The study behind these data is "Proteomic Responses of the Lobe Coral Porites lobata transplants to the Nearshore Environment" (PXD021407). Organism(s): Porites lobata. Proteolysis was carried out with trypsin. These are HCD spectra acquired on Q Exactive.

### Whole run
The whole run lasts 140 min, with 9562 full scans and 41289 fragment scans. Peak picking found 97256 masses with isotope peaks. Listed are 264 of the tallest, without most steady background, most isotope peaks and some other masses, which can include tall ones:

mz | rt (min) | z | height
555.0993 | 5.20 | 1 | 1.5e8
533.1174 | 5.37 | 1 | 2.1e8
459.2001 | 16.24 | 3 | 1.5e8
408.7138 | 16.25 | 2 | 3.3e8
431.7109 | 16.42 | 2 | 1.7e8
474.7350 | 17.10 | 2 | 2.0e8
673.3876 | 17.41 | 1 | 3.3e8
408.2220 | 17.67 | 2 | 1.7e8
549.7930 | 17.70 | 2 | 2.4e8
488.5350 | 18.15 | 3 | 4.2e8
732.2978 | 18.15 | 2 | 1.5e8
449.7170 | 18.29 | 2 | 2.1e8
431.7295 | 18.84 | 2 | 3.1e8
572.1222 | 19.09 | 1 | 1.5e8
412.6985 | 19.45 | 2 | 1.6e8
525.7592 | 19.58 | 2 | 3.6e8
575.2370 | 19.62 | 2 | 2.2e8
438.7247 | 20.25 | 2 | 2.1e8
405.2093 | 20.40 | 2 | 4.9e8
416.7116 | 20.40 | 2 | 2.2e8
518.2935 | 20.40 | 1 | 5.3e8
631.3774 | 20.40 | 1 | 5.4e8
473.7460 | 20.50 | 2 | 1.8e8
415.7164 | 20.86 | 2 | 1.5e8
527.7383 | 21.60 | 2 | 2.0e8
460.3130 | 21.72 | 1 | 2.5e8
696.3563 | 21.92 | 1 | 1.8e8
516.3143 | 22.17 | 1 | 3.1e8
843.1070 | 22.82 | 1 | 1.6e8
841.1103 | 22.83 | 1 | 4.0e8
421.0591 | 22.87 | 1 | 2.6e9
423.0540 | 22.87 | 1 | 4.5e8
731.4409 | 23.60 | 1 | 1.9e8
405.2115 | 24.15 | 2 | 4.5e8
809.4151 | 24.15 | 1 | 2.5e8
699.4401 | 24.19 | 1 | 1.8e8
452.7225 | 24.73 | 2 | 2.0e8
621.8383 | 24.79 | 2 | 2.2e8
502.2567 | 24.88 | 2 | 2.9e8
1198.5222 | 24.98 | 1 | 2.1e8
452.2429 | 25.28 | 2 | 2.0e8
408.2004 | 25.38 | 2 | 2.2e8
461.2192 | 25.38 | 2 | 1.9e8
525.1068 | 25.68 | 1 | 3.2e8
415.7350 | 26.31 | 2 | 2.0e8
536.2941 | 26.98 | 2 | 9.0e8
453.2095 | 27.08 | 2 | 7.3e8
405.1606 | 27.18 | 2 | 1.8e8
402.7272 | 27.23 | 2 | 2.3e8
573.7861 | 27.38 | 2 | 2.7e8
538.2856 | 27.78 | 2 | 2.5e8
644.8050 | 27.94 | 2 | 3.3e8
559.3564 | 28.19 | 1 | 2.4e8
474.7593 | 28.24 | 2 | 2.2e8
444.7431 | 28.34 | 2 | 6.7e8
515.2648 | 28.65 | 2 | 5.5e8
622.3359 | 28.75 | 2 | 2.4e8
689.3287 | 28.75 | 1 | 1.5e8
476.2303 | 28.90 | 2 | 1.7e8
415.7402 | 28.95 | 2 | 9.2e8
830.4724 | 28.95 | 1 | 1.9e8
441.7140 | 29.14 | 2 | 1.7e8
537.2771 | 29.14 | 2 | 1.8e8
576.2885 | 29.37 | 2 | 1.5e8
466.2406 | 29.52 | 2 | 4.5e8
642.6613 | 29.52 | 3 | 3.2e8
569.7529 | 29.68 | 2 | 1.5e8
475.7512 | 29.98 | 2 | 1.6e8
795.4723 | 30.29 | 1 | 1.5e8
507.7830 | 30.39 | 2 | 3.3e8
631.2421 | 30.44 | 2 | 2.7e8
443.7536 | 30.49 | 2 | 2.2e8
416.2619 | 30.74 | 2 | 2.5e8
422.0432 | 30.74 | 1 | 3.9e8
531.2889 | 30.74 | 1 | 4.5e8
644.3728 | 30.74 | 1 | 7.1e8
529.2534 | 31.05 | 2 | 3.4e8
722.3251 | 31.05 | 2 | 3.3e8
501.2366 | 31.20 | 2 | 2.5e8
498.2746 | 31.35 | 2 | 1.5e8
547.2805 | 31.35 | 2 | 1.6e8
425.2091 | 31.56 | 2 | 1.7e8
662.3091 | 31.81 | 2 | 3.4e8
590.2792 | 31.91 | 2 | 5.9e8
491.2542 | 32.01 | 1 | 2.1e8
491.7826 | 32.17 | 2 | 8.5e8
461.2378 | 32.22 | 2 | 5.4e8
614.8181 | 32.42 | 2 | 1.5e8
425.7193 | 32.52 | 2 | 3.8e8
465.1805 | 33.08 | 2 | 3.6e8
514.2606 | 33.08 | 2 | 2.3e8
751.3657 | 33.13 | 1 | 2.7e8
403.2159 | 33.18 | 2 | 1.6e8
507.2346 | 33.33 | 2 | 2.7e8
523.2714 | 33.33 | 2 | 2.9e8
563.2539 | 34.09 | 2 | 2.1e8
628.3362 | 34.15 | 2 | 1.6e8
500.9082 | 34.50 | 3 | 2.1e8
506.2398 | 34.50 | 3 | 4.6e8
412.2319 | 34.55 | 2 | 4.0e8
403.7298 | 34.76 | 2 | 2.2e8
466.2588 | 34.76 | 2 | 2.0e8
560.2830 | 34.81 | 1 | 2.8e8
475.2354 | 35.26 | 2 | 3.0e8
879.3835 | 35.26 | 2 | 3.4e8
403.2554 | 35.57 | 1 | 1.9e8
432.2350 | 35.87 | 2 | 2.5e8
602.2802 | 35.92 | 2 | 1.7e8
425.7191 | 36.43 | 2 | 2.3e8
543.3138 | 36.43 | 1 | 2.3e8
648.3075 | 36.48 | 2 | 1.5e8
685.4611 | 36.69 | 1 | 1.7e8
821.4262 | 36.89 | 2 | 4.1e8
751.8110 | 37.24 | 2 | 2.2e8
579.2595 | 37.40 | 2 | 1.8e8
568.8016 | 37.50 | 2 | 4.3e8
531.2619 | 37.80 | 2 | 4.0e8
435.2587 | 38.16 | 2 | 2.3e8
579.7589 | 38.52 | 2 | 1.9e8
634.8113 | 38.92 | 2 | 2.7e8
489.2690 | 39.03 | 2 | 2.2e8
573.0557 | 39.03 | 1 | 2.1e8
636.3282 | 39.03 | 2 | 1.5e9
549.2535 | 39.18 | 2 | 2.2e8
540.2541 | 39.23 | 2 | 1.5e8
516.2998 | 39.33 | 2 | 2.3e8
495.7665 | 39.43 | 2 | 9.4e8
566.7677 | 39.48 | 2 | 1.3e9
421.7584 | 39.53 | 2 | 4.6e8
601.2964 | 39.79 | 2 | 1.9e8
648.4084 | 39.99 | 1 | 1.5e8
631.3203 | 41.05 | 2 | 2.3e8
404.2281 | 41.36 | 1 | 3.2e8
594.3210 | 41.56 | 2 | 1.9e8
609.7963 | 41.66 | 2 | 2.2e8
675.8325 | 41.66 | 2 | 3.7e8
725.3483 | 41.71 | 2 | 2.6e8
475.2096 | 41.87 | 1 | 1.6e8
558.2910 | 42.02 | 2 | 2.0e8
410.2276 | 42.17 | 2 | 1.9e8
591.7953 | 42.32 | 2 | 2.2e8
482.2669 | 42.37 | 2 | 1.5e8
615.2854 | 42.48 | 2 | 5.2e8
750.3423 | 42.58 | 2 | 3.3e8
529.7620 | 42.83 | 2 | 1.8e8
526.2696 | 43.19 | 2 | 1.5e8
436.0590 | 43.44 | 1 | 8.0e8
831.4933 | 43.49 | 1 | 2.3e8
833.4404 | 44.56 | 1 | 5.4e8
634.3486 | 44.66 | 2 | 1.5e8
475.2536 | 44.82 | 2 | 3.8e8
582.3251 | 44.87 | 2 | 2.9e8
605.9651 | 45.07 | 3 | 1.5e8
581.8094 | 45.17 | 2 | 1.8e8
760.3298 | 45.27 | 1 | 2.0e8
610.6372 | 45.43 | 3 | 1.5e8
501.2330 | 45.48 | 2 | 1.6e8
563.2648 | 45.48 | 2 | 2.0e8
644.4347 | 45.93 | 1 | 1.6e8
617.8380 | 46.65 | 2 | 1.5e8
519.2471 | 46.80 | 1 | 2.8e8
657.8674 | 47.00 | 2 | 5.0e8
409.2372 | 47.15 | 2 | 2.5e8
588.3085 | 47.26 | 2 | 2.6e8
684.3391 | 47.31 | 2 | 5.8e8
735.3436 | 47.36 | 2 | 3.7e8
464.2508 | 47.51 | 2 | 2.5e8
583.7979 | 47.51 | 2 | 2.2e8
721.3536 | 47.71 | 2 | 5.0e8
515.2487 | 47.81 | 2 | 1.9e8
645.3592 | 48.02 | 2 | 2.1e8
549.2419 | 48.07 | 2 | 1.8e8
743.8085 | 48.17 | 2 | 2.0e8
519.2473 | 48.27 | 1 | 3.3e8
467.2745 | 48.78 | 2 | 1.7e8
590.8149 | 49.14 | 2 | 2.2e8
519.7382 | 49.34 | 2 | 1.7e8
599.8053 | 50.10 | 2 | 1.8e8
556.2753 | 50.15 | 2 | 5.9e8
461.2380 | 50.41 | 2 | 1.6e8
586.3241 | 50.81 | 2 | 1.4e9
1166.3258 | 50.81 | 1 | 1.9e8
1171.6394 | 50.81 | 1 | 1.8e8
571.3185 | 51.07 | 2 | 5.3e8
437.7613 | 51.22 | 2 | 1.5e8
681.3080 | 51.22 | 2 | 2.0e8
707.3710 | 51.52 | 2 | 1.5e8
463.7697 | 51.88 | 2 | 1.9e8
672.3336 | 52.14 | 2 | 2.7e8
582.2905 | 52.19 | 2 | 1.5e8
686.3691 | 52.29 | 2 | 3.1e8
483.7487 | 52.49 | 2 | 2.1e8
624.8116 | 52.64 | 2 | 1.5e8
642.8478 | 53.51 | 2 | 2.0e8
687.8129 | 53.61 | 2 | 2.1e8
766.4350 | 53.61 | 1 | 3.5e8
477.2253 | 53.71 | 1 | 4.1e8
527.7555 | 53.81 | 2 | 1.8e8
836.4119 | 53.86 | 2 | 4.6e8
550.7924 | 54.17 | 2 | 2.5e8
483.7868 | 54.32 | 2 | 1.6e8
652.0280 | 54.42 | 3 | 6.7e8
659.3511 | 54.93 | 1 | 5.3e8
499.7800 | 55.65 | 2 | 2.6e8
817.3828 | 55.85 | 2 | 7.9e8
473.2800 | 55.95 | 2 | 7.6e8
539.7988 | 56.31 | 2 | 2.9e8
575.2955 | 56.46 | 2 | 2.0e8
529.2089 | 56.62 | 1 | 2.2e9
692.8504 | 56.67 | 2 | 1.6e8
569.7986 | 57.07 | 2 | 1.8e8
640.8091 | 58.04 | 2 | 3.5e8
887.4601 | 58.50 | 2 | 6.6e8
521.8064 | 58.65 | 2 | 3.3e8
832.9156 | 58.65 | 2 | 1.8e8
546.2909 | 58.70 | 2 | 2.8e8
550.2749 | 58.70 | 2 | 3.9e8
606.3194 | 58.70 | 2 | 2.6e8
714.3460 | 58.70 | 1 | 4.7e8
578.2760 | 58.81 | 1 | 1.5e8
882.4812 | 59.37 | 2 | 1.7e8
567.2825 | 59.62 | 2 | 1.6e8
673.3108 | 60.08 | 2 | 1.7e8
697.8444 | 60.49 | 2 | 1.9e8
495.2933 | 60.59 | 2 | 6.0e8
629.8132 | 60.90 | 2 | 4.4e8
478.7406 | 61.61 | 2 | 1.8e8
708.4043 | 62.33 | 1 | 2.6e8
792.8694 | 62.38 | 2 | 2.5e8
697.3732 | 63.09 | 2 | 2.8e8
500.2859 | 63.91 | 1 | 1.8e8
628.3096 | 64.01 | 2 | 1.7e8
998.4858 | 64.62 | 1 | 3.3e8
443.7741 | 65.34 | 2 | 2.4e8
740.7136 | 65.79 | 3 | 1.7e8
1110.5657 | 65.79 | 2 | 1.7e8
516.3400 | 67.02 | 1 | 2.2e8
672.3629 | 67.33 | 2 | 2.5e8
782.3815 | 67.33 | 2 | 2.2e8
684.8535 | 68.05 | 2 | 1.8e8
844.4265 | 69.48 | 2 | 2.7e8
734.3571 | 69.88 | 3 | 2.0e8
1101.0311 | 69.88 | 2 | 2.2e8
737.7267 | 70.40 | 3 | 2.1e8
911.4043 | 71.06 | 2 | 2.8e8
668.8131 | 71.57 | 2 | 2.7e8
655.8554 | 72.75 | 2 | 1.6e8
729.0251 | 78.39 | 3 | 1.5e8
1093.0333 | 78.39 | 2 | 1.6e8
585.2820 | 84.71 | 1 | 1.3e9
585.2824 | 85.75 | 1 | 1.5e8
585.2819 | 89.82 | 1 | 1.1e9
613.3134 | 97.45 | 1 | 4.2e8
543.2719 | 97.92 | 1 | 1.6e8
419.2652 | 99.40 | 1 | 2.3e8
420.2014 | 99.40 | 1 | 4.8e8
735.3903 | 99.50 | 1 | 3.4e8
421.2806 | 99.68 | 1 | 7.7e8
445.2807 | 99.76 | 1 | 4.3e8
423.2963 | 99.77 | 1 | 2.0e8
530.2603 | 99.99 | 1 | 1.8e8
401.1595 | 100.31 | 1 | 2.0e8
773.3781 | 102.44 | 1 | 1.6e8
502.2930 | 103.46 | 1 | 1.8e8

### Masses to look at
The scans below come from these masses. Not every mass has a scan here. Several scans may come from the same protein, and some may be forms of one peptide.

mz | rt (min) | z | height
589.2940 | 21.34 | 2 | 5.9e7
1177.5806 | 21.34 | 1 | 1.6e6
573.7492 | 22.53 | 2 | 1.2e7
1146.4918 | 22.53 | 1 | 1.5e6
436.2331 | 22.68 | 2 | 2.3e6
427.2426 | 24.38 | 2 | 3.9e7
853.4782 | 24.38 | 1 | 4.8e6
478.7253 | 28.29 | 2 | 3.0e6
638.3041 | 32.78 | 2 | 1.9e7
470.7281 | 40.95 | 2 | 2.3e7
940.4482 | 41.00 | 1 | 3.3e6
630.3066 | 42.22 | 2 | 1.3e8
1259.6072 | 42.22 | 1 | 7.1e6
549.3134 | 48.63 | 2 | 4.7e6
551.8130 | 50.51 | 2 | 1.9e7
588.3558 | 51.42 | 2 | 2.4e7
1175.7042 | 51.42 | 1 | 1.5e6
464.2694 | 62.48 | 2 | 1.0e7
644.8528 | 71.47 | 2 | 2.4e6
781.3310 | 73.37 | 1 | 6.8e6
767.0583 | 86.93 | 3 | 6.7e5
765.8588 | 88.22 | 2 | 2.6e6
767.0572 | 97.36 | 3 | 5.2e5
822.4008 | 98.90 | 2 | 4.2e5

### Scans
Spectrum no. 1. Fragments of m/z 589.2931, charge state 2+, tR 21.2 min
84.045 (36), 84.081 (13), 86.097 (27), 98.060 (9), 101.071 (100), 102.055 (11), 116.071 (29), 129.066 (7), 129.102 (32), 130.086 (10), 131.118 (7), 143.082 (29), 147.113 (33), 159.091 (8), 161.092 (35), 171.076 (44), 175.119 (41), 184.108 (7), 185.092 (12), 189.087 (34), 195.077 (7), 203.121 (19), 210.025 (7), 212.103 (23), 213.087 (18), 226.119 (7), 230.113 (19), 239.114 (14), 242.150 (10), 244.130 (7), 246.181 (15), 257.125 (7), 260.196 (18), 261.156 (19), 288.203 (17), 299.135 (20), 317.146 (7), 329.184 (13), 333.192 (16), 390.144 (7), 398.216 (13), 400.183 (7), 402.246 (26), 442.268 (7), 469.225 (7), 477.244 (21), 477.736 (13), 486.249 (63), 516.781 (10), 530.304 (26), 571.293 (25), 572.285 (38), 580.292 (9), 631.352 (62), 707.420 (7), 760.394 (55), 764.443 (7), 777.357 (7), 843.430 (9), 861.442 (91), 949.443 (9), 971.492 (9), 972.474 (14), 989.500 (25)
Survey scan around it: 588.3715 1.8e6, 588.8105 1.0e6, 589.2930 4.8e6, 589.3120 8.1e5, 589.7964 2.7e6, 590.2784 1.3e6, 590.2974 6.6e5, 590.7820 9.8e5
Rank 1: STQTETQNLR
How sure: 99%
Protein: Citrate synthase (PLOB_00007253, A0ABN8QJX9)
Peak assignments: 175.119 y1; 288.203 y2; 402.246 y3; 530.304 y4; 631.352 y5; 760.394 y6; 861.442 y7; 989.500 y8; 189.087 b2; 317.146 b3; 843.430 y7-H2O; 971.492 y8-H2O; 972.474 y8-NH3; 486.249 y8-H2O^2+; 171.076 b2-H2O; 299.135 b3-H2O; 400.183 b4-H2O; 161.092 a2; 580.292 precursor-H2O^2+; 212.103 internal-TQ-H2O; 230.113 internal-TQ; 84.045 imm. E-H2O; 86.097 imm. L/I; 101.071 imm. Q; 102.055 imm. E

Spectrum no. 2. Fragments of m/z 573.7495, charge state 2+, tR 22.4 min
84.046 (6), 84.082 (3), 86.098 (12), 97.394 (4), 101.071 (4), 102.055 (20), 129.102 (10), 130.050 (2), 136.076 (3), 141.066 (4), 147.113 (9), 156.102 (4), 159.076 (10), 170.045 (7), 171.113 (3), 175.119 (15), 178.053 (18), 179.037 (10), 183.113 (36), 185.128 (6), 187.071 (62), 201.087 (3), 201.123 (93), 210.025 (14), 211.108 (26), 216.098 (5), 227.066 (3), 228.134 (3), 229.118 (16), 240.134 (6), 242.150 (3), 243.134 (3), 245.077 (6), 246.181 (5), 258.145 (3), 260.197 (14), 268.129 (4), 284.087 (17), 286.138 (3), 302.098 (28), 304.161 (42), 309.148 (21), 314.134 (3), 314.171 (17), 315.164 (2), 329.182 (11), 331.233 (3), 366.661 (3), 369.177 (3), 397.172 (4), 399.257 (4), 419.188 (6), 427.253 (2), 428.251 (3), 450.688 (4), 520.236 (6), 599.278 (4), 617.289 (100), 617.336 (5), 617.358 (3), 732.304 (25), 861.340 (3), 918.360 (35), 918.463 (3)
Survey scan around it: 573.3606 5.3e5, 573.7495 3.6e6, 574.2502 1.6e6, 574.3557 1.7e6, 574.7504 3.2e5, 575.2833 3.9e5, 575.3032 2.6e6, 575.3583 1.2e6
Rank 1: EVGEDPTDER
How sure: 99%
Protein: Citrate synthase (PLOB_00007253, A0ABN8QJX9)
Peak assignments: 175.119 y1; 304.161 y2; 419.188 y3; 520.236 y4; 617.289 y5; 309.148 y5^2+; 366.661 y6^2+; 229.118 b2; 286.138 b3; 599.278 y5-H2O; 450.688 y8-H2O^2+; 211.108 b2-H2O; 268.129 b3-H2O; 397.172 b4-H2O; 102.055 a1; 201.123 a2; 258.145 a3; 159.076 internal-GE-CO; 187.071 internal-GE; 227.066 internal-ED-H2O; 245.077 internal-ED; 284.087 internal-GED-H2O; 302.098 internal-GED; 314.134 internal-DPT; 84.046 imm. E-H2O

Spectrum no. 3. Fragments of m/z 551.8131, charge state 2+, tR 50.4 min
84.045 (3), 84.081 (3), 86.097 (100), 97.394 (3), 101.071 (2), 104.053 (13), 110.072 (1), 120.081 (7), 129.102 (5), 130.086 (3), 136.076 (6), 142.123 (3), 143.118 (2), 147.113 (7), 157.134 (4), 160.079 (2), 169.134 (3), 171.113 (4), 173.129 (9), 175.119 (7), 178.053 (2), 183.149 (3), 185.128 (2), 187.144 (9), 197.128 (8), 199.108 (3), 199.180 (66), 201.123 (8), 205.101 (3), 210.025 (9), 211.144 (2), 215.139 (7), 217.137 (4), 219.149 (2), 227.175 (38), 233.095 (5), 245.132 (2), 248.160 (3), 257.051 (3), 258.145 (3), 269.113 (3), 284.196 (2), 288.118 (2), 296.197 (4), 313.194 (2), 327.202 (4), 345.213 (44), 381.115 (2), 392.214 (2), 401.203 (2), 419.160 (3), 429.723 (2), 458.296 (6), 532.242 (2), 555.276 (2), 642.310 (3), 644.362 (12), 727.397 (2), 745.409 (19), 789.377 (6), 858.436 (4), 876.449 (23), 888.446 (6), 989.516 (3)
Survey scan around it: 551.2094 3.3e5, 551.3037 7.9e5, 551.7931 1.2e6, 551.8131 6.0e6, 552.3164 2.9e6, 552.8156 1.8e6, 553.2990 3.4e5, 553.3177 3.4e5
Rank 1: LLMTGEIPTK
How sure: 99%
Protein: Citrate synthase (PLOB_00007253, A0ABN8QJX9)
Peak assignments: 147.113 y1; 248.160 y2; 345.213 y3; 458.296 y4; 644.362 y6; 745.409 y7; 876.449 y8; 227.175 b2; 129.102 y1-H2O; 130.086 y1-NH3; 327.202 y3-H2O; 727.397 y7-H2O; 858.436 y8-H2O; 429.723 y8-H2O^2+; 199.180 a2; 171.113 internal-PT-CO; 183.149 internal-IP-CO; 199.108 internal-PT; 205.101 internal-MT-CO; 211.144 internal-IP; 217.137 internal-LM-CO; 233.095 internal-MT; 245.132 internal-LM; 288.118 internal-TGE; 401.203 internal-TGEI; 419.160 internal-MTGE; 84.045 imm. E-H2O; 84.081 imm. K-NH3; 86.097 imm. L/I; 104.053 imm. M

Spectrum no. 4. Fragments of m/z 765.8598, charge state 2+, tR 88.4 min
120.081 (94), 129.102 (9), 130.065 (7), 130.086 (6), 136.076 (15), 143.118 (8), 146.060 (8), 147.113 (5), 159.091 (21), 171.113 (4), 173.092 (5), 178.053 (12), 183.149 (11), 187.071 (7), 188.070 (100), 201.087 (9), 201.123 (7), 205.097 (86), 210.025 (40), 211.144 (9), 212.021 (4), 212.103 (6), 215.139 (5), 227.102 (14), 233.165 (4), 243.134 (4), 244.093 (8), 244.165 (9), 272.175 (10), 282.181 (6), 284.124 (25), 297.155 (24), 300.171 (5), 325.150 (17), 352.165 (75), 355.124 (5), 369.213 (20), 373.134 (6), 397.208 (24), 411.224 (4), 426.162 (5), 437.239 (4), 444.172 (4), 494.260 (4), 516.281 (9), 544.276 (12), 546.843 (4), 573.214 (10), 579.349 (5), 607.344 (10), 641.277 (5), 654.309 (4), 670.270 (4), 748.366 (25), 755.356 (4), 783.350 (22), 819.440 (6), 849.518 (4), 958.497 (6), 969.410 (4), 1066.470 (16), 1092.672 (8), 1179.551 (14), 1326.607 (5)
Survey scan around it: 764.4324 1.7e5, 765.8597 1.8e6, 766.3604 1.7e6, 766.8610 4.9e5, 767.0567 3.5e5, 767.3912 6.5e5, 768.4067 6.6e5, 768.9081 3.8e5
Rank 1: AEGGEEPLPEGIFW
How sure: 99%
Protein: Citrate synthase (PLOB_00007253, A0ABN8QJX9)
Peak assignments: 205.097 y1; 352.165 y2; 748.366 y6; 958.497 y8; 201.087 b2; 444.172 b5; 573.214 b6; 670.270 b7; 783.350 b8; 1066.470 b11; 1179.551 b12; 1326.607 b13; 426.162 b5-H2O; 173.092 a2; 755.356 a8; 143.118 internal-GI-CO; 171.113 internal-GI; 183.149 internal-PL-CO; 187.071 internal-EG; 211.144 internal-PL; 227.102 internal-EP; 244.093 internal-EGG; 284.124 internal-PEG; 373.134 internal-EGGE; 397.208 internal-LPEG; 437.239 internal-EPLP; 494.260 internal-PLPEG; 544.276 internal-PEGIF; 607.344 internal-PLPEGI; 120.081 imm. F; 159.091 imm. W

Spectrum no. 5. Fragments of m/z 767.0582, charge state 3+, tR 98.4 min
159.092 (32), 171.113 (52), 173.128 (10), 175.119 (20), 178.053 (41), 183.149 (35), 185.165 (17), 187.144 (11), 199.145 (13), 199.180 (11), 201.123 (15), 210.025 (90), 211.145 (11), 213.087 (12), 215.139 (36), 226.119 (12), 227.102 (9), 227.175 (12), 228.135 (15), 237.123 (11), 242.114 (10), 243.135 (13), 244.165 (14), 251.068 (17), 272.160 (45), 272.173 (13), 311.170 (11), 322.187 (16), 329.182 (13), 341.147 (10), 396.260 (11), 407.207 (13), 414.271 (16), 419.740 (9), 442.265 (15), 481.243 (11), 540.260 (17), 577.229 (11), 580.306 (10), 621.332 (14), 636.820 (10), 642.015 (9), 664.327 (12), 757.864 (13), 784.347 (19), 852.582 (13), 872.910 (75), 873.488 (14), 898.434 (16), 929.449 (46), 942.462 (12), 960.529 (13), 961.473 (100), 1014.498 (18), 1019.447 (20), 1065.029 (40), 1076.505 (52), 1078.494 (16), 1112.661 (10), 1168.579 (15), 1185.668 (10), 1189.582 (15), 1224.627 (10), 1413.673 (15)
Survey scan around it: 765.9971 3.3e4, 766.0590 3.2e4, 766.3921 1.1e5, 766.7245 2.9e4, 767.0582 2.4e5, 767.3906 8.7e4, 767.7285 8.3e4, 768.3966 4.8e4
Rank 1: GITGLITETSHLDPNEGIEFR
How sure: 99%
Protein: Citrate synthase (PLOB_00007253, A0ABN8QJX9)
Peak assignments: 175.119 y1; 322.187 y2; 226.119 y3^2+; 621.332 y5; 311.170 y5^2+; 961.473 y8; 481.243 y8^2+; 1076.505 y9; 1189.582 y10; 1413.673 y12; 757.864 y13^2+; 872.910 y15^2+; 929.449 y16^2+; 1014.498 y18^2+; 1065.029 y19^2+; 171.113 b2; 272.160 b3; 329.182 b4; 442.265 b5; 244.165 a3; 414.271 a5; 187.144 internal-IT-CO; 199.180 internal-LI-CO; 213.087 internal-DP; 215.139 internal-IT; 227.175 internal-LI; 243.135 internal-IE; 341.147 internal-PNE

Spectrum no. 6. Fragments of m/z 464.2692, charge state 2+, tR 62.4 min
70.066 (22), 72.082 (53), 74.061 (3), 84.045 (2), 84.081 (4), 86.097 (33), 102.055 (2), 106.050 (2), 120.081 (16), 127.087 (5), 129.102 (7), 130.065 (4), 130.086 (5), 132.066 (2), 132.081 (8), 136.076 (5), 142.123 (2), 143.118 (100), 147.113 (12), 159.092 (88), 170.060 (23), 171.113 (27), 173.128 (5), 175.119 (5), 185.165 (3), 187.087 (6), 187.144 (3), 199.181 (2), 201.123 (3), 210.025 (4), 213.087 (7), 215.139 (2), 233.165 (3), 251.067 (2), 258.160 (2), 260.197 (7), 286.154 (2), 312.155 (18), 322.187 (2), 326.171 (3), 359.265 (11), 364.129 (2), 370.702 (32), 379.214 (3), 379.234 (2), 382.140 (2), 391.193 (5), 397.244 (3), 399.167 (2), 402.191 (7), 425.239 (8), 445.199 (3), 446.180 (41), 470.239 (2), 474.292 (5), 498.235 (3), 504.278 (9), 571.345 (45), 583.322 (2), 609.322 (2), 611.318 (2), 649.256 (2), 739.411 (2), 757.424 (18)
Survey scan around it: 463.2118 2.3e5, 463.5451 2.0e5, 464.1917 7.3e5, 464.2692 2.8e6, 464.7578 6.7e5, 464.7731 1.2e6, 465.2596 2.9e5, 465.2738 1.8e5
Rank 1: AVWPDVLK
How sure: 99%
Protein: L-rhamnose mutarotase (PLOB_00045875, A0ABN8N5M4)
Peak assignments: 147.113 y1; 260.197 y2; 359.265 y3; 474.292 y4; 571.345 y5; 757.424 y6; 379.214 y6^2+; 171.113 b2; 129.102 y1-H2O; 130.086 y1-NH3; 739.411 y6-H2O; 370.702 y6-NH3^2+; 143.118 a2; 213.087 internal-PD; 258.160 internal-VW-CO; 286.154 internal-VW; 312.155 internal-PDV; 399.167 internal-WPD; 425.239 internal-PDVL; 498.235 internal-VWPD; 70.066 imm. P; 72.082 imm. V; 84.081 imm. K-NH3; 86.097 imm. L/I; 159.092 imm. W

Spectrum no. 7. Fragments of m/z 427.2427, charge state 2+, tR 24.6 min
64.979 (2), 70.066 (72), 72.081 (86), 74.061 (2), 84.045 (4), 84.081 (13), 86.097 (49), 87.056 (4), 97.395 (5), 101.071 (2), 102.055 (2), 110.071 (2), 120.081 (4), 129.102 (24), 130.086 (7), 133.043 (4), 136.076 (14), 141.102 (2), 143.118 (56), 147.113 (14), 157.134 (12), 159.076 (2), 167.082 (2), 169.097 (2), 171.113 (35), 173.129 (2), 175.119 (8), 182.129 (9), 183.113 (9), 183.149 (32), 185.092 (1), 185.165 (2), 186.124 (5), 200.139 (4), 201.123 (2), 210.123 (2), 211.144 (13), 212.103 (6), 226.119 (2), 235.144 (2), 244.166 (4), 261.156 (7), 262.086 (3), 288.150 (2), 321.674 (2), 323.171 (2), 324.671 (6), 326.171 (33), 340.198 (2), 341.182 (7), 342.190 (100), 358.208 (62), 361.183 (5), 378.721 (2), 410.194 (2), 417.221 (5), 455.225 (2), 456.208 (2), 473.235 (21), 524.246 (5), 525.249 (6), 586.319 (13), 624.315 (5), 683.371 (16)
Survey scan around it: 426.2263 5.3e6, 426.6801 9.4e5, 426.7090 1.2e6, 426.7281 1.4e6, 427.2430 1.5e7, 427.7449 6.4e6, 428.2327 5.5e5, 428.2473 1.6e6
Rank 1: VAPIDPNK
How sure: 98%
Protein: Citrate synthase (PLOB_00007253, A0ABN8QJX9)
Peak assignments: 147.113 y1; 261.156 y2; 358.208 y3; 473.235 y4; 586.319 y5; 683.371 y6; 342.190 y6^2+; 171.113 b2; 129.102 y1-H2O; 130.086 y1-NH3; 340.198 y3-H2O; 341.182 y3-NH3; 455.225 y4-H2O; 456.208 y4-NH3; 143.118 a2; 141.102 internal-AP-CO; 169.097 internal-AP; 183.149 internal-PI-CO; 211.144 internal-PI; 212.103 internal-PN; 326.171 internal-PID; 70.066 imm. P; 72.081 imm. V; 84.081 imm. K-NH3; 86.097 imm. L/I; 87.056 imm. N

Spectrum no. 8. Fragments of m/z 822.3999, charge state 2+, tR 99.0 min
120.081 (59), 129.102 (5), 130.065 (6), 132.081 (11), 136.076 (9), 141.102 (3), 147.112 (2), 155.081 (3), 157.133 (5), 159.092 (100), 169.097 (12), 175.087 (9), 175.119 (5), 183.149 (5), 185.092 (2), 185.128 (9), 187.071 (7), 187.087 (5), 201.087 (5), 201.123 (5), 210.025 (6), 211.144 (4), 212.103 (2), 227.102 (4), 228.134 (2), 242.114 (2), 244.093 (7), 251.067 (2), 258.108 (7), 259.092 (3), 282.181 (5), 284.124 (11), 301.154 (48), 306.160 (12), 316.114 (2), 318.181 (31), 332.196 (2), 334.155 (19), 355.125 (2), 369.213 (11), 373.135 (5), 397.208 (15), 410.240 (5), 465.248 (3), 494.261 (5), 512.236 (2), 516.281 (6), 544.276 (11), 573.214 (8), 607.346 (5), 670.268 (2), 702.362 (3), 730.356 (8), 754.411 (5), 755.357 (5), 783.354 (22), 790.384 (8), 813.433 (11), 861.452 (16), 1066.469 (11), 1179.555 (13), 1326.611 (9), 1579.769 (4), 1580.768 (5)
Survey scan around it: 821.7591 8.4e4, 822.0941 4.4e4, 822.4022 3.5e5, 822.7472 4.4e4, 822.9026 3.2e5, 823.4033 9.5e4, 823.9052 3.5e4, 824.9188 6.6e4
Against scan 4, the neutral mass is about 113.08 Da heavier. Shared peaks include scan 4's b2, b6, b7, b8, b11, b12 and b13. Shifted by that mass: scan 4's y1 to 318.181 (y2 here), y2 to 465.248 (y3 here), y6 to 861.452 (y7 here).
Rank 1: AEGGEEPLPEGIFWL
How sure: 99%
Protein: Citrate synthase (PLOB_00007253, A0ABN8QJX9)
Peak assignments: 318.181 y2; 465.248 y3; 861.452 y7; 201.087 b2; 258.108 b3; 573.214 b6; 670.268 b7; 783.354 b8; 1066.469 b11; 1179.555 b12; 1326.611 b13; 755.357 a8; 183.149 internal-PL-CO; 187.071 internal-EG; 211.144 internal-PL; 227.102 internal-EP; 244.093 internal-EGG; 259.092 internal-EE; 284.124 internal-PEG; 306.160 internal-FW-CO; 316.114 internal-GEE; 334.155 internal-FW; 373.135 internal-EGGE; 397.208 internal-LPEG; 494.261 internal-PLPEG; 544.276 internal-PEGIF; 607.346 internal-PLPEGI; 730.356 internal-PEGIFW; 120.081 imm. F; 159.092 imm. W

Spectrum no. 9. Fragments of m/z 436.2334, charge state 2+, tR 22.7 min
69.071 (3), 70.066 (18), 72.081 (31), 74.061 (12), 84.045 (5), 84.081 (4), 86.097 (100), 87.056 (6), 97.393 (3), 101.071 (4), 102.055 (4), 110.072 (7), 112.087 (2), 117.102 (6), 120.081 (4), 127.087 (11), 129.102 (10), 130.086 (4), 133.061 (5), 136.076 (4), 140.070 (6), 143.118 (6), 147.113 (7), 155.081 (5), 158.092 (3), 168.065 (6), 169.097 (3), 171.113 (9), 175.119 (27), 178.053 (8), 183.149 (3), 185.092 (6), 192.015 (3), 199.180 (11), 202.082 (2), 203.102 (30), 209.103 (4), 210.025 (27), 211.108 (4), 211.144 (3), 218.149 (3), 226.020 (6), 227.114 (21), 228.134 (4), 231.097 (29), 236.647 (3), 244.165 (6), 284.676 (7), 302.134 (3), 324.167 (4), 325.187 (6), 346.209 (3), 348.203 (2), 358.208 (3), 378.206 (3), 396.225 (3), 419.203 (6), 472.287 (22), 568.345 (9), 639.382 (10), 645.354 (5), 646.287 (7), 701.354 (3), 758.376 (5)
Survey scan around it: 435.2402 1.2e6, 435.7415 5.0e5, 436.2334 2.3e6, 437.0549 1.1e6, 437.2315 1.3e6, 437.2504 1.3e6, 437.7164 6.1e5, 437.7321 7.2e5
Rank 1: IGNDPVTR
How sure: 90%
Protein: L-rhamnose mutarotase (PLOB_00045875, A0ABN8N5M4)
Peak assignments: 175.119 y1; 472.287 y4; 236.647 y4^2+; 701.354 y6; 758.376 y7; 171.113 b2; 158.092 y1-NH3; 358.208 y3-NH3; 228.134 y4-NH3^2+; 143.118 a2; 70.066 imm. P; 72.081 imm. V; 74.061 imm. T; 86.097 imm. L/I; 87.056 imm. N; 112.087 imm. R-NH3

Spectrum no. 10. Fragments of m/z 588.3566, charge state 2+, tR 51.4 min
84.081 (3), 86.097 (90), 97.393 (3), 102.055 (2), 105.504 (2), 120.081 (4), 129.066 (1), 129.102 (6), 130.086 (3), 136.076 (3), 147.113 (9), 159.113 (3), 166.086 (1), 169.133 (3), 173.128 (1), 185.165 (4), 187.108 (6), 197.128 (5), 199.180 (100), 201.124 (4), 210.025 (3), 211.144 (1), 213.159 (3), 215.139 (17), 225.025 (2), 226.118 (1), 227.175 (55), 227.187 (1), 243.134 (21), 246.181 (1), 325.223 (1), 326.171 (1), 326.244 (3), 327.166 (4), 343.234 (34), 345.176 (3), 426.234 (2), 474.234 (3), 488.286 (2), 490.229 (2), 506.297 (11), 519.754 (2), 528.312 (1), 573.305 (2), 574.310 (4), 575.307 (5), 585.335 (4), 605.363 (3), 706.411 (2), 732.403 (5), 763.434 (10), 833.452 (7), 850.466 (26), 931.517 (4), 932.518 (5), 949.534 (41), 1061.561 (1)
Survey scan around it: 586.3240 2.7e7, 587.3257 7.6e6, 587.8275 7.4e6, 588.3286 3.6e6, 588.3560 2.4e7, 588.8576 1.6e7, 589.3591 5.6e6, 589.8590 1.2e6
Rank 1: LIVSGTVYPVK
How sure: 99%
Protein: Uncharacterized protein (PLOB_00006848, A0ABN8QL20)
Peak assignments: 147.113 y1; 246.181 y2; 343.234 y3; 506.297 y4; 605.363 y5; 706.411 y6; 763.434 y7; 850.466 y8; 949.534 y9; 227.175 b2; 326.244 b3; 129.102 y1-H2O; 130.086 y1-NH3; 325.223 y3-H2O; 488.286 y4-H2O; 931.517 y9-H2O; 199.180 a2; 159.113 internal-VS-CO; 169.133 internal-PV-CO; 173.128 internal-TV-CO; 185.165 internal-IV-CO; 187.108 internal-VS; 197.128 internal-PV; 201.124 internal-TV; 213.159 internal-IV; 345.176 internal-VSGT; 84.081 imm. K-NH3; 86.097 imm. L/I; 136.076 imm. Y

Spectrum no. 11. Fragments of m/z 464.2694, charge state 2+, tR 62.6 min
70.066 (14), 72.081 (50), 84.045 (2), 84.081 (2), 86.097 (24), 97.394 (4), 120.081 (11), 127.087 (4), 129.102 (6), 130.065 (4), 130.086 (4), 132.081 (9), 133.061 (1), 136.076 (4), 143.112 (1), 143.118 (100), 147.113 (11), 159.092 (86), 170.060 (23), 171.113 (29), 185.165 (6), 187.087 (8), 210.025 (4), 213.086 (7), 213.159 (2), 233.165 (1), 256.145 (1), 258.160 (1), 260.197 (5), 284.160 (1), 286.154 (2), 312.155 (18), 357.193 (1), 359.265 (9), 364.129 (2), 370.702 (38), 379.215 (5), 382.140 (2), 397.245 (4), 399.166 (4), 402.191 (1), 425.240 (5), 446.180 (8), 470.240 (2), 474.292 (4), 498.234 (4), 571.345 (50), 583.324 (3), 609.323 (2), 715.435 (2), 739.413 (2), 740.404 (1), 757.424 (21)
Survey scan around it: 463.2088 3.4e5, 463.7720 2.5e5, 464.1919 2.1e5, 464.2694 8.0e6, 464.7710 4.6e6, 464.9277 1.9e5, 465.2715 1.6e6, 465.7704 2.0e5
The same precursor as scan 6 and at about the same time. Shared peaks include that scan's b2, y1, y2, y3, y4, y5, y6 and y6^2+.
Rank 1: AVWPDVLK
How sure: 99%
Protein: L-rhamnose mutarotase (PLOB_00045875, A0ABN8N5M4)
Peak assignments: 147.113 y1; 260.197 y2; 359.265 y3; 474.292 y4; 571.345 y5; 757.424 y6; 379.215 y6^2+; 171.113 b2; 357.193 b3; 129.102 y1-H2O; 130.086 y1-NH3; 739.413 y6-H2O; 740.404 y6-NH3; 370.702 y6-NH3^2+; 143.118 a2; 185.165 internal-VL-CO; 213.086 internal-PD; 213.159 internal-VL; 258.160 internal-VW-CO; 286.154 internal-VW; 312.155 internal-PDV; 399.166 internal-WPD; 425.240 internal-PDVL; 498.234 internal-VWPD; 70.066 imm. P; 72.081 imm. V; 84.081 imm. K-NH3; 86.097 imm. L/I; 159.092 imm. W

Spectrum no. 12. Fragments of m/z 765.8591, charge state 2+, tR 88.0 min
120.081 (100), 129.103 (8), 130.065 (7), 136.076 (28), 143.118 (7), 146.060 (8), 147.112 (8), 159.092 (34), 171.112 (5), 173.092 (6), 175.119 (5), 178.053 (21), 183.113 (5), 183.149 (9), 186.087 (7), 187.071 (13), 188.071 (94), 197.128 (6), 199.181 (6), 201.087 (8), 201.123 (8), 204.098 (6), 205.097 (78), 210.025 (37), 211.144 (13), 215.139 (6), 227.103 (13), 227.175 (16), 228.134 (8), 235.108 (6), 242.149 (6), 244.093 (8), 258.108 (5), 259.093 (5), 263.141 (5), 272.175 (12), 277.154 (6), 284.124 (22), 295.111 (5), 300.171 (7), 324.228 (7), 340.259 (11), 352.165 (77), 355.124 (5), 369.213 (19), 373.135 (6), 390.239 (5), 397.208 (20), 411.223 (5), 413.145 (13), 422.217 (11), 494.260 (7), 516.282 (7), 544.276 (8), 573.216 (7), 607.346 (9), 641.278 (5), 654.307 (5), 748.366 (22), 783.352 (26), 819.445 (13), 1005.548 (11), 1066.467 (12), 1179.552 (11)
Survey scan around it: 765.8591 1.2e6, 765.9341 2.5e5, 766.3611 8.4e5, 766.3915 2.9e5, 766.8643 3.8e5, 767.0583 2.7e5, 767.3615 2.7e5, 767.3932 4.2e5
Same precursor as scan 4 and at about the same time. Shared peaks include scan 4's b2, b6, b8, b11, b12, y1, y2 and y6.
Rank 1: AEGGEEPLPEGIFW
How sure: 99%
Protein: Citrate synthase (PLOB_00007253, A0ABN8QJX9)
Peak assignments: 205.097 y1; 352.165 y2; 748.366 y6; 201.087 b2; 258.108 b3; 573.216 b6; 783.352 b8; 1066.467 b11; 1179.552 b12; 173.092 a2; 244.093 internal-EGG; 284.124 internal-PEG; 373.135 internal-EGGE; 397.208 internal-LPEG; 494.260 internal-PLPEG; 544.276 internal-PEGIF; 607.346 internal-PLPEGI; 120.081 imm. F; 159.092 imm. W

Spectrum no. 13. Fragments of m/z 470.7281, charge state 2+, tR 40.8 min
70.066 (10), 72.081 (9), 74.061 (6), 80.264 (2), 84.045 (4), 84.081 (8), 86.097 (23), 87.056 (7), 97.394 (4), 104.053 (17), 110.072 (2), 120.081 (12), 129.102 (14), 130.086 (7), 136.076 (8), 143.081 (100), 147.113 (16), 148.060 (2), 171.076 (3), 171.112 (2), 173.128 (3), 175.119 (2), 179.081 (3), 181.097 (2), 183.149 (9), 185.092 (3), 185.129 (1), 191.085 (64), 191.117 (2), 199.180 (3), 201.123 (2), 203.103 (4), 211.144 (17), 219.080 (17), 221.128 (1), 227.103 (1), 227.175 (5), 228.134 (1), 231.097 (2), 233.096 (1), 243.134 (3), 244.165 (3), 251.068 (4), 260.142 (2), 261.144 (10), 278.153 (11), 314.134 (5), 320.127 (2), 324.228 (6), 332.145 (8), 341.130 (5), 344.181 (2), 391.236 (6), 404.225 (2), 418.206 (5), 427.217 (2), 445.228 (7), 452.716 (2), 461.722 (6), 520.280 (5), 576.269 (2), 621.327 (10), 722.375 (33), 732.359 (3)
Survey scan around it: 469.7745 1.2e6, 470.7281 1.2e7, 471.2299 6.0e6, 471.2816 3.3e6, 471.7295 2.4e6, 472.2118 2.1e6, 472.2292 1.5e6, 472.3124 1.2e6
Rank 1: SMTTELMK
How sure: 99%
Protein: Citrate synthase (PLOB_00007253, A0ABN8QJX9)
Peak assignments: 147.113 y1; 278.153 y2; 391.236 y3; 520.280 y4; 621.327 y5; 722.375 y6; 219.080 b2; 320.127 b3; 129.102 y1-H2O; 130.086 y1-NH3; 260.142 y2-H2O; 418.206 y7-H2O^2+; 191.085 a2; 461.722 precursor-H2O^2+; 185.092 internal-TT-H2O; 203.103 internal-TT; 231.097 internal-TE; 233.096 internal-MT; 243.134 internal-EL; 314.134 internal-TTE-H2O; 332.145 internal-TTE; 344.181 internal-TEL; 445.228 internal-TTEL; 74.061 imm. T; 84.045 imm. E-H2O; 84.081 imm. K-NH3; 86.097 imm. L/I; 104.053 imm. M

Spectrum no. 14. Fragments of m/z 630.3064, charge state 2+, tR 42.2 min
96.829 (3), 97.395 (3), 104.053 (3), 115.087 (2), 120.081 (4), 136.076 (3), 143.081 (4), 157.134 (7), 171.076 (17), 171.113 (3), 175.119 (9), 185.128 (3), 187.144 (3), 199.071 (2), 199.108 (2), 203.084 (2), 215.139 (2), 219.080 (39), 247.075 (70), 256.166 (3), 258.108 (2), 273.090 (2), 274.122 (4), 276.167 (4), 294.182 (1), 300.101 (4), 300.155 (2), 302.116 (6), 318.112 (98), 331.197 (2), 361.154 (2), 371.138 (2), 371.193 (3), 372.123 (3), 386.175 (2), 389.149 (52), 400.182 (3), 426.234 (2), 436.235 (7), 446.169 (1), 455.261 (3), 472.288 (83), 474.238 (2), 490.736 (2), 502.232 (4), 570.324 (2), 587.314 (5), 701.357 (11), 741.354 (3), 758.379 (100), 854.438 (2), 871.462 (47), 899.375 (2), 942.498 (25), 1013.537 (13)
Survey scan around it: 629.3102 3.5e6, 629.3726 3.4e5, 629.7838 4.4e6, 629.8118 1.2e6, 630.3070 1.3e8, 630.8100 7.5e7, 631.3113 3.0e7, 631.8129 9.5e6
Relative to scan 9, the neutral mass is about 388.15 Da heavier. Recurring here: that scan's y1, y4, y6 and y7.
Rank 1: DMAAIGNDPVTR
How sure: 99%
Protein: L-rhamnose mutarotase (PLOB_00045875, A0ABN8N5M4)
Peak assignments: 175.119 y1; 276.167 y2; 472.288 y4; 587.314 y5; 701.357 y6; 758.379 y7; 871.462 y8; 436.235 y8^2+; 942.498 y9; 1013.537 y10; 247.075 b2; 318.112 b3; 389.149 b4; 502.232 b5; 455.261 y4-NH3; 741.354 y7-NH3; 854.438 y8-NH3; 300.101 b3-H2O; 371.138 b4-H2O; 219.080 a2; 361.154 a4; 474.238 a5; 115.087 internal-AA-CO; 143.081 internal-AA; 157.134 internal-AI-CO; 171.113 internal-IG; 185.128 internal-AI; 203.084 internal-MA; 256.166 internal-AAI; 274.122 internal-MAA; 400.182 internal-IGND; 104.053 imm. M

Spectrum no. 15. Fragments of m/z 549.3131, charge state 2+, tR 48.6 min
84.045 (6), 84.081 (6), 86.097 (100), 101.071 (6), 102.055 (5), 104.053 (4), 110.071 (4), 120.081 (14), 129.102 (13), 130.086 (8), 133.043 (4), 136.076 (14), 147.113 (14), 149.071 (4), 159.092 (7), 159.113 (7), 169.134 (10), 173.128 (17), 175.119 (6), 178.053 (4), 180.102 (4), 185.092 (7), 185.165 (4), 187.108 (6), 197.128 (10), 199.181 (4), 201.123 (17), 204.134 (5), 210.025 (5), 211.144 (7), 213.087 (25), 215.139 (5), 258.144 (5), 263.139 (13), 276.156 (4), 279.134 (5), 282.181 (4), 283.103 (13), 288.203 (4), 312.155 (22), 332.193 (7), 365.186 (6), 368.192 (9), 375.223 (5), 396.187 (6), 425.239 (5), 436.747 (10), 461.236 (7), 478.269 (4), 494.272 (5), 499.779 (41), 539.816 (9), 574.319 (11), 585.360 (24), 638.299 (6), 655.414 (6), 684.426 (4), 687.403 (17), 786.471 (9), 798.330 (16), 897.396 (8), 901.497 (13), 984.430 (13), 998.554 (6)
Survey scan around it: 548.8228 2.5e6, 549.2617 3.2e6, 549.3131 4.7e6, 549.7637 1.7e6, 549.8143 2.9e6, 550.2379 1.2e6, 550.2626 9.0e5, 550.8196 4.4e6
Rank 1: VPDVLLEQGK
How sure: 99%
Protein: Citrate synthase (PLOB_00007253, A0ABN8QJX9)
Peak assignments: 147.113 y1; 204.134 y2; 332.193 y3; 461.236 y4; 574.319 y5; 687.403 y6; 786.471 y7; 901.497 y8; 998.554 y9; 499.779 y9^2+; 197.128 b2; 312.155 b3; 129.102 y1-H2O; 130.086 y1-NH3; 187.108 y2-NH3; 169.134 a2; 185.092 internal-PD-CO; 213.087 internal-PD; 425.239 internal-PDVL; 84.045 imm. E-H2O; 84.081 imm. K-NH3; 86.097 imm. L/I; 101.071 imm. Q; 102.055 imm. E

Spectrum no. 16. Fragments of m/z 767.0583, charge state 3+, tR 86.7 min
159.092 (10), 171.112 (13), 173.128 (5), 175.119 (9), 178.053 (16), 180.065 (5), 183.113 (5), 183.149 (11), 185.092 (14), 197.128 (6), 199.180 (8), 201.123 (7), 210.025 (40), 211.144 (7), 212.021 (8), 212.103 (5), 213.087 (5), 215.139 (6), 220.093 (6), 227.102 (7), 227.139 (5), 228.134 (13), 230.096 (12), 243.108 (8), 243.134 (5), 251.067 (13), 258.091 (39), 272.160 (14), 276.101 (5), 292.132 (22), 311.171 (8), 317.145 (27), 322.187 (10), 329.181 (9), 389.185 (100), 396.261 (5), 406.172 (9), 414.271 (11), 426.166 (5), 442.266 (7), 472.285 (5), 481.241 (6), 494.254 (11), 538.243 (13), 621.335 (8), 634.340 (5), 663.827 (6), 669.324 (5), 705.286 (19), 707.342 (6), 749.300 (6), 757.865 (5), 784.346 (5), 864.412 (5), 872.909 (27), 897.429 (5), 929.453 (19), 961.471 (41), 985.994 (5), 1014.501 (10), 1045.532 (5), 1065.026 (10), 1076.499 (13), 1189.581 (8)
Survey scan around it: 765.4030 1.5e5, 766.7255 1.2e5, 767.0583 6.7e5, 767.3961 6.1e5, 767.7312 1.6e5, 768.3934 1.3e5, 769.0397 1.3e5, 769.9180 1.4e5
The same precursor as scan 5, but 12 min earlier. Shared peaks include scan 5's y8^2+, y9, y10, y13^2+, y15^2+, y16^2+, y18^2+ and y19^2+.
Rank 1: GITGLITETSHLDPNEGIEFR
How sure: 99%
Protein: Citrate synthase (PLOB_00007253, A0ABN8QJX9)
Peak assignments: 175.119 y1; 322.187 y2; 621.335 y5; 311.171 y5^2+; 864.412 y7; 961.471 y8; 481.241 y8^2+; 1076.499 y9; 1189.581 y10; 663.827 y11^2+; 707.342 y12^2+; 757.865 y13^2+; 872.909 y15^2+; 929.453 y16^2+; 985.994 y17^2+; 1014.501 y18^2+; 1065.026 y19^2+; 171.112 b2; 272.160 b3; 329.181 b4; 442.266 b5; 414.271 a5

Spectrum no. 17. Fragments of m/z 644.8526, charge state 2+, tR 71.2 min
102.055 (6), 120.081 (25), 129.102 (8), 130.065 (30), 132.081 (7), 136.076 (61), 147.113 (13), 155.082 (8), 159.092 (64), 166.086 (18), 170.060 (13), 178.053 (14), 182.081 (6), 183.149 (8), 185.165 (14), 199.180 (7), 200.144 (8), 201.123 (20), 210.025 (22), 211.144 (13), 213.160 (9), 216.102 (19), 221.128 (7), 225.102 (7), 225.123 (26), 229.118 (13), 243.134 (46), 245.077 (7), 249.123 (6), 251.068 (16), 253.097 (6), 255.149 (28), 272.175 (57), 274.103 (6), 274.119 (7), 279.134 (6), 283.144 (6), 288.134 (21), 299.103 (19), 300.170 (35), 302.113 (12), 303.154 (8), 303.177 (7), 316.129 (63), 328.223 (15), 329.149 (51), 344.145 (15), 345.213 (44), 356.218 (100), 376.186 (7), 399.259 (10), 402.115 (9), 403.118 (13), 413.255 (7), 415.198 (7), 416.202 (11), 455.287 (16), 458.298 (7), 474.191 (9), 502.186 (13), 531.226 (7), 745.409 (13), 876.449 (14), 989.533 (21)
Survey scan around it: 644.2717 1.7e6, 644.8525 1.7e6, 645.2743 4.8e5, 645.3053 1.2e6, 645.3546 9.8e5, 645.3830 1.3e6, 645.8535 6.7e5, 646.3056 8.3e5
Compared with scan 3, the neutral mass is about 186.08 Da heavier. Recurring here: that scan's y1, y3, y4, y7 and y8. Moved by the same mass: scan 3's b2 to 413.255 (b3 here).
Rank 1: WLLMTGEIPTK
How sure: 99%
Protein: Citrate synthase (PLOB_00007253, A0ABN8QJX9)
Peak assignments: 147.113 y1; 345.213 y3; 458.298 y4; 745.409 y7; 876.449 y8; 989.533 y9; 300.170 b2; 413.255 b3; 129.102 y1-H2O; 272.175 a2; 102.055 imm. E; 159.092 imm. W

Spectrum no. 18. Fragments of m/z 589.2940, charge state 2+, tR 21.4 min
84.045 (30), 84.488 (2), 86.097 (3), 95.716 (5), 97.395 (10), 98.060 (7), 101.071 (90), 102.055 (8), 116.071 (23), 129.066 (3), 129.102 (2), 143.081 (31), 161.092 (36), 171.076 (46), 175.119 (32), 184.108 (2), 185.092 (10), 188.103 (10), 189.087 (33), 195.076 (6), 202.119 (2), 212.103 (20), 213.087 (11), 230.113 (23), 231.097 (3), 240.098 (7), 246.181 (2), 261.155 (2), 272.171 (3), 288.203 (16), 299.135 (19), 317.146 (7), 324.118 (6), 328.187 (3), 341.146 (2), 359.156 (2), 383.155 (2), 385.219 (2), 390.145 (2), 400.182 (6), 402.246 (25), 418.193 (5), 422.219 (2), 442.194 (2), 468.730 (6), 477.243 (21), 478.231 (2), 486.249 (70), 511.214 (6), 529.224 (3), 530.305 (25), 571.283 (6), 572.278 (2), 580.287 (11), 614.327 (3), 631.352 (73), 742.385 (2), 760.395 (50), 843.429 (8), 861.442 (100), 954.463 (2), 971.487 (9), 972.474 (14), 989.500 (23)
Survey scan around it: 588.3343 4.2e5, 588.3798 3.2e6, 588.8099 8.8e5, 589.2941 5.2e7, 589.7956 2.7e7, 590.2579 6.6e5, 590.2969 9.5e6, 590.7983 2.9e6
The same precursor as scan 1 and at about the same time. Recurring here: that scan's y1, y2, y3, y4, y5, y6, y7 and y8.
Rank 1: STQTETQNLR
How sure: 99%
Protein: Citrate synthase (PLOB_00007253, A0ABN8QJX9)
Peak assignments: 175.119 y1; 288.203 y2; 402.246 y3; 530.305 y4; 631.352 y5; 760.395 y6; 861.442 y7; 989.500 y8; 189.087 b2; 317.146 b3; 418.193 b4; 385.219 y3-NH3; 614.327 y5-NH3; 742.385 y6-H2O; 843.429 y7-H2O; 422.219 y7-H2O^2+; 971.487 y8-H2O; 972.474 y8-NH3; 486.249 y8-H2O^2+; 171.076 b2-H2O; 299.135 b3-H2O; 400.182 b4-H2O; 529.224 b5-H2O; 161.092 a2; 580.287 precursor-H2O^2+; 202.119 internal-TQ-CO; 212.103 internal-TQ-H2O; 213.087 internal-TE-H2O; 230.113 internal-TQ; 231.097 internal-TE; 341.146 internal-QTE-H2O; 359.156 internal-QTE; 84.045 imm. E-H2O; 86.097 imm. L/I; 101.071 imm. Q; 102.055 imm. E

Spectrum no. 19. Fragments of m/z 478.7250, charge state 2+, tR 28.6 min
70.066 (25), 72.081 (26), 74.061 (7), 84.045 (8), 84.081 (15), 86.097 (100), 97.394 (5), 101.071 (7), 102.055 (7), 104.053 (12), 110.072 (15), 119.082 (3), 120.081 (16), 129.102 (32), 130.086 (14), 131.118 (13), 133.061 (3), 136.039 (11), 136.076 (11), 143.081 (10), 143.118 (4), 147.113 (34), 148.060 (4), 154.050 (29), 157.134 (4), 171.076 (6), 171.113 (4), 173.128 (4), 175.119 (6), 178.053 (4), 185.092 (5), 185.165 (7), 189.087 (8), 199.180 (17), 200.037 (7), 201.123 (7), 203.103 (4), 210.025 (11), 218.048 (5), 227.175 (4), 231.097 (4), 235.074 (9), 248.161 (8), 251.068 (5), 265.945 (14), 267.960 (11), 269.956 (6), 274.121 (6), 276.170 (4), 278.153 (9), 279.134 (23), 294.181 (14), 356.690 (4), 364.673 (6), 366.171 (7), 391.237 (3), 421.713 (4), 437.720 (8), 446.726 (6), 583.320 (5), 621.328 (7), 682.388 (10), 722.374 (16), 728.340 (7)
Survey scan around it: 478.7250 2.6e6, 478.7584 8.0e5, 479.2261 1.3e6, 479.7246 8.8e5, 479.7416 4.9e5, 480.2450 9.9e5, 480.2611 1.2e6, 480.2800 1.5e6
Against scan 13, the neutral mass is about 15.99 Da heavier. Shared peaks include scan 13's y1, y2, y3, y5 and y6. Shifted by that mass: that scan's b2 to 235.074.
Rank 1: SM(+15.99)TTELMK
How sure: 99%
Protein: Citrate synthase (PLOB_00007253, A0ABN8QJX9)
Peak assignments: 147.113 y1; 278.153 y2; 391.237 y3; 621.328 y5; 722.374 y6; 235.074 b2; 129.102 y1-H2O; 130.086 y1-NH3; 171.076 b2-CH4SO; 446.726 precursor-CH4SO^2+; 74.061 imm. T; 84.045 imm. E-H2O; 84.081 imm. K-NH3; 86.097 imm. L/I; 102.055 imm. E; 104.053 imm. M

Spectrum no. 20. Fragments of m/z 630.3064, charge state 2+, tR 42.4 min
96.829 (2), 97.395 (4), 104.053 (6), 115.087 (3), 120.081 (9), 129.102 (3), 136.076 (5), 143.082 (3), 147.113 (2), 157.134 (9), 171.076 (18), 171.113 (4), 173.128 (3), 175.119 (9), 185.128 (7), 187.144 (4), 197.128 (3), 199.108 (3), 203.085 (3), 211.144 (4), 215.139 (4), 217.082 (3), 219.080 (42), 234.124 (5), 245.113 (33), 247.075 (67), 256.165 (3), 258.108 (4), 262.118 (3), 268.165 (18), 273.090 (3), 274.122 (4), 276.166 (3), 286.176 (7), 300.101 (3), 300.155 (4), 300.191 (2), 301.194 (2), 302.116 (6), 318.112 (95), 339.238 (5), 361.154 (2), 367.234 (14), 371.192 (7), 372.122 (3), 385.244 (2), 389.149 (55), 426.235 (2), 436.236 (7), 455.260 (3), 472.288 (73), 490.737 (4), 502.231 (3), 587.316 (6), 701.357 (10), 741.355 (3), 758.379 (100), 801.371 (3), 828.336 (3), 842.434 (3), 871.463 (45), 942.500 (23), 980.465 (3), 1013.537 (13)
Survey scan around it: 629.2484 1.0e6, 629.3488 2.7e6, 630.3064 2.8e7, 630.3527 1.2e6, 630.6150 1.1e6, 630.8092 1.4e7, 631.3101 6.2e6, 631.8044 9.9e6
Same precursor as scan 14 and at about the same time. Recurring here: scan 14's y4, y5, y6, y7, y8, y8^2+, y9 and y10.
Rank 1: DMAAIGNDPVTR
How sure: 99%
Protein: L-rhamnose mutarotase (PLOB_00045875, A0ABN8N5M4)
Peak assignments: 175.119 y1; 276.166 y2; 472.288 y4; 587.316 y5; 701.357 y6; 758.379 y7; 871.463 y8; 436.236 y8^2+; 942.500 y9; 1013.537 y10; 247.075 b2; 318.112 b3; 389.149 b4; 502.231 b5; 455.260 y4-NH3; 741.355 y7-NH3; 300.101 b3-H2O; 219.080 a2; 361.154 a4; 115.087 internal-AA-CO; 143.082 internal-AA; 157.134 internal-AI-CO; 171.113 internal-IG; 185.128 internal-AI; 197.128 internal-PV; 203.085 internal-MA; 256.165 internal-AAI; 274.122 internal-MAA; 104.053 imm. M

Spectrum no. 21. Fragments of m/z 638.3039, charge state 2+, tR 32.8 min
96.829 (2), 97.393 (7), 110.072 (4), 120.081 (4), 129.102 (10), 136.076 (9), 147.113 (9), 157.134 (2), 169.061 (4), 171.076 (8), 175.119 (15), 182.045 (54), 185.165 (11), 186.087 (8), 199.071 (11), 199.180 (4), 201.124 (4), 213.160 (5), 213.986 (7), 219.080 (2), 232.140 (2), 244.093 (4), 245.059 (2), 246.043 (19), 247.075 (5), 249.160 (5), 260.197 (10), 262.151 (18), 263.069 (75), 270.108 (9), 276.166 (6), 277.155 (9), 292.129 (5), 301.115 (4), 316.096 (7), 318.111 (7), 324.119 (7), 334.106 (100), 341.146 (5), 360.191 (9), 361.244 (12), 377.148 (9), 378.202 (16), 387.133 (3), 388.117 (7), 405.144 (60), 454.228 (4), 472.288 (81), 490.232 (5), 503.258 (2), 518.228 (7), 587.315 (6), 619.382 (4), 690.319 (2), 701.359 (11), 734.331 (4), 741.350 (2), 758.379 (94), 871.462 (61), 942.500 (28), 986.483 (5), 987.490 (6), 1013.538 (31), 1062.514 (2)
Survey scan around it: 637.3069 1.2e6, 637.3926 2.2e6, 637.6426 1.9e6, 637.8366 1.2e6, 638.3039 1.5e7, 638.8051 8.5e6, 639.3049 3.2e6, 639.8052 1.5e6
Compared with scan 14, this peptide measures about 15.99 Da heavier. Shared peaks include scan 14's y2, y4, y5, y6, y7, y8, y9 and y10. Shifted by that mass: that scan's b2 to 263.069, b3 to 334.106, b4 to 405.144, b5 to 518.228.
Rank 1: DM(+15.99)AAIGNDPVTR
How sure: 99%
Protein: L-rhamnose mutarotase (PLOB_00045875, A0ABN8N5M4)
Peak assignments: 175.119 y1; 276.166 y2; 472.288 y4; 587.315 y5; 701.359 y6; 758.379 y7; 871.462 y8; 942.500 y9; 1013.538 y10; 263.069 b2; 334.106 b3; 405.144 b4; 518.228 b5; 741.350 y7-NH3; 199.071 b2-CH4SO; 245.059 b2-H2O; 270.108 b3-CH4SO; 316.096 b3-H2O; 341.146 b4-CH4SO; 387.133 b4-H2O; 454.228 b5-CH4SO; 377.148 a4; 490.232 a5; 201.124 internal-VT; 219.080 internal-M(+15.99)A

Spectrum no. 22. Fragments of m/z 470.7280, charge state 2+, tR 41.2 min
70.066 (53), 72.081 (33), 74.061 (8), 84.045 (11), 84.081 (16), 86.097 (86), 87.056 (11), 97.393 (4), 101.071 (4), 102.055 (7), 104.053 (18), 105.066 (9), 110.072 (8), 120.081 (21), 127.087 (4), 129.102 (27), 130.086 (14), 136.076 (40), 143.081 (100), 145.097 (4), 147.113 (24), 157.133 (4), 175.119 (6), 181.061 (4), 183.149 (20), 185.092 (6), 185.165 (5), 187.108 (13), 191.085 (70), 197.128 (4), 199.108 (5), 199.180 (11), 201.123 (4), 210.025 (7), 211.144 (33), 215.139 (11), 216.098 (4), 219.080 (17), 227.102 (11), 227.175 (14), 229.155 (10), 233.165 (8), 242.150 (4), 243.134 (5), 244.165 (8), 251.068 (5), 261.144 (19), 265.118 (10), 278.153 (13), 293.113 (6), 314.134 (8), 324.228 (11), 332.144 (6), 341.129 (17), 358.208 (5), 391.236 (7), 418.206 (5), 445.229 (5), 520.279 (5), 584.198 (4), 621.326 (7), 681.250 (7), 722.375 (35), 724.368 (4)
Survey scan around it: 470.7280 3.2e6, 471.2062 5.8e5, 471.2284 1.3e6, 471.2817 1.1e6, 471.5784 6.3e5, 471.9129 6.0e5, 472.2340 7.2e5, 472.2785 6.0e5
The same precursor as scan 13 and at about the same time. The peaks in common include that scan's b2, y1, y2, y3, y4, y5 and y6.
Rank 1: SMTTELMK
How sure: 99%
Protein: Citrate synthase (PLOB_00007253, A0ABN8QJX9)
Peak assignments: 147.113 y1; 278.153 y2; 391.236 y3; 520.279 y4; 621.326 y5; 722.375 y6; 219.080 b2; 129.102 y1-H2O; 130.086 y1-NH3; 418.206 y7-H2O^2+; 191.085 a2; 314.134 internal-TTE-H2O; 332.144 internal-TTE; 445.229 internal-TTEL; 74.061 imm. T; 84.045 imm. E-H2O; 84.081 imm. K-NH3; 86.097 imm. L/I; 102.055 imm. E; 104.053 imm. M

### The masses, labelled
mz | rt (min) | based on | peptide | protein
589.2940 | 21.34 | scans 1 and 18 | STQTETQNLR | Citrate synthase (A0ABN8QJX9)
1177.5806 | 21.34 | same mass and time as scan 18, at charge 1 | STQTETQNLR | Citrate synthase (A0ABN8QJX9)
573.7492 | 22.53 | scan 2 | EVGEDPTDER | Citrate synthase (A0ABN8QJX9)
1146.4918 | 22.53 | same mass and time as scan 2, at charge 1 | EVGEDPTDER | Citrate synthase (A0ABN8QJX9)
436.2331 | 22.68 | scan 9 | IGNDPVTR | L-rhamnose mutarotase (A0ABN8N5M4)
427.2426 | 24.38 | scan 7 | VAPIDPNK | Citrate synthase (A0ABN8QJX9)
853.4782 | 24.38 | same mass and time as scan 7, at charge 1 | VAPIDPNK | Citrate synthase (A0ABN8QJX9)
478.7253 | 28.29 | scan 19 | SM(+15.99)TTELMK | Citrate synthase (A0ABN8QJX9)
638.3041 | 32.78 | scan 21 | DM(+15.99)AAIGNDPVTR | L-rhamnose mutarotase (A0ABN8N5M4)
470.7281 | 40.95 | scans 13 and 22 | SMTTELMK | Citrate synthase (A0ABN8QJX9)
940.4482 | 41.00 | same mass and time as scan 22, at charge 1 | SMTTELMK | Citrate synthase (A0ABN8QJX9)
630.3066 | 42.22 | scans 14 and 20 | DMAAIGNDPVTR | L-rhamnose mutarotase (A0ABN8N5M4)
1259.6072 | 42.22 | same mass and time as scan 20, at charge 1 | DMAAIGNDPVTR | L-rhamnose mutarotase (A0ABN8N5M4)
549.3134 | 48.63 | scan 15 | VPDVLLEQGK | Citrate synthase (A0ABN8QJX9)
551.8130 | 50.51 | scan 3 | LLMTGEIPTK | Citrate synthase (A0ABN8QJX9)
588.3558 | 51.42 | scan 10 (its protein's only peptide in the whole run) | LIVSGTVYPVK | Uncharacterized protein (A0ABN8QL20) (rests on one peptide)
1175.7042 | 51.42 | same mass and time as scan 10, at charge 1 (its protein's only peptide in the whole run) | LIVSGTVYPVK | Uncharacterized protein (A0ABN8QL20) (rests on one peptide)
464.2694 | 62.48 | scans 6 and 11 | AVWPDVLK | L-rhamnose mutarotase (A0ABN8N5M4)
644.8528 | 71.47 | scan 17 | WLLMTGEIPTK | Citrate synthase (A0ABN8QJX9)
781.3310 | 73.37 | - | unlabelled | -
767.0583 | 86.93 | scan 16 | GITGLITETSHLDPNEGIEFR | Citrate synthase (A0ABN8QJX9)
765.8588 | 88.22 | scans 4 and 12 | AEGGEEPLPEGIFW | Citrate synthase (A0ABN8QJX9)
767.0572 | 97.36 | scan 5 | GITGLITETSHLDPNEGIEFR | Citrate synthase (A0ABN8QJX9)
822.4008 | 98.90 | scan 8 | AEGGEEPLPEGIFWL | Citrate synthase (A0ABN8QJX9)

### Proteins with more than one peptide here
- Scans 1, 2, 3, 4, 5, 7, 8, 12, 13, 15, 16, 17, 18, 19 and 22: 10 peptides of Citrate synthase (PLOB_00007253, A0ABN8QJX9). These scans cover residues 33-42, 82-102, 116-139, 234-241, 325-334, 391-400 and 458-465 of its 471 residues.
- Scans 6, 9, 11, 14, 20 and 21: 3 peptides of L-rhamnose mutarotase (PLOB_00045875, A0ABN8N5M4). These scans cover residues 33-40 and 75-86 of its 135 residues.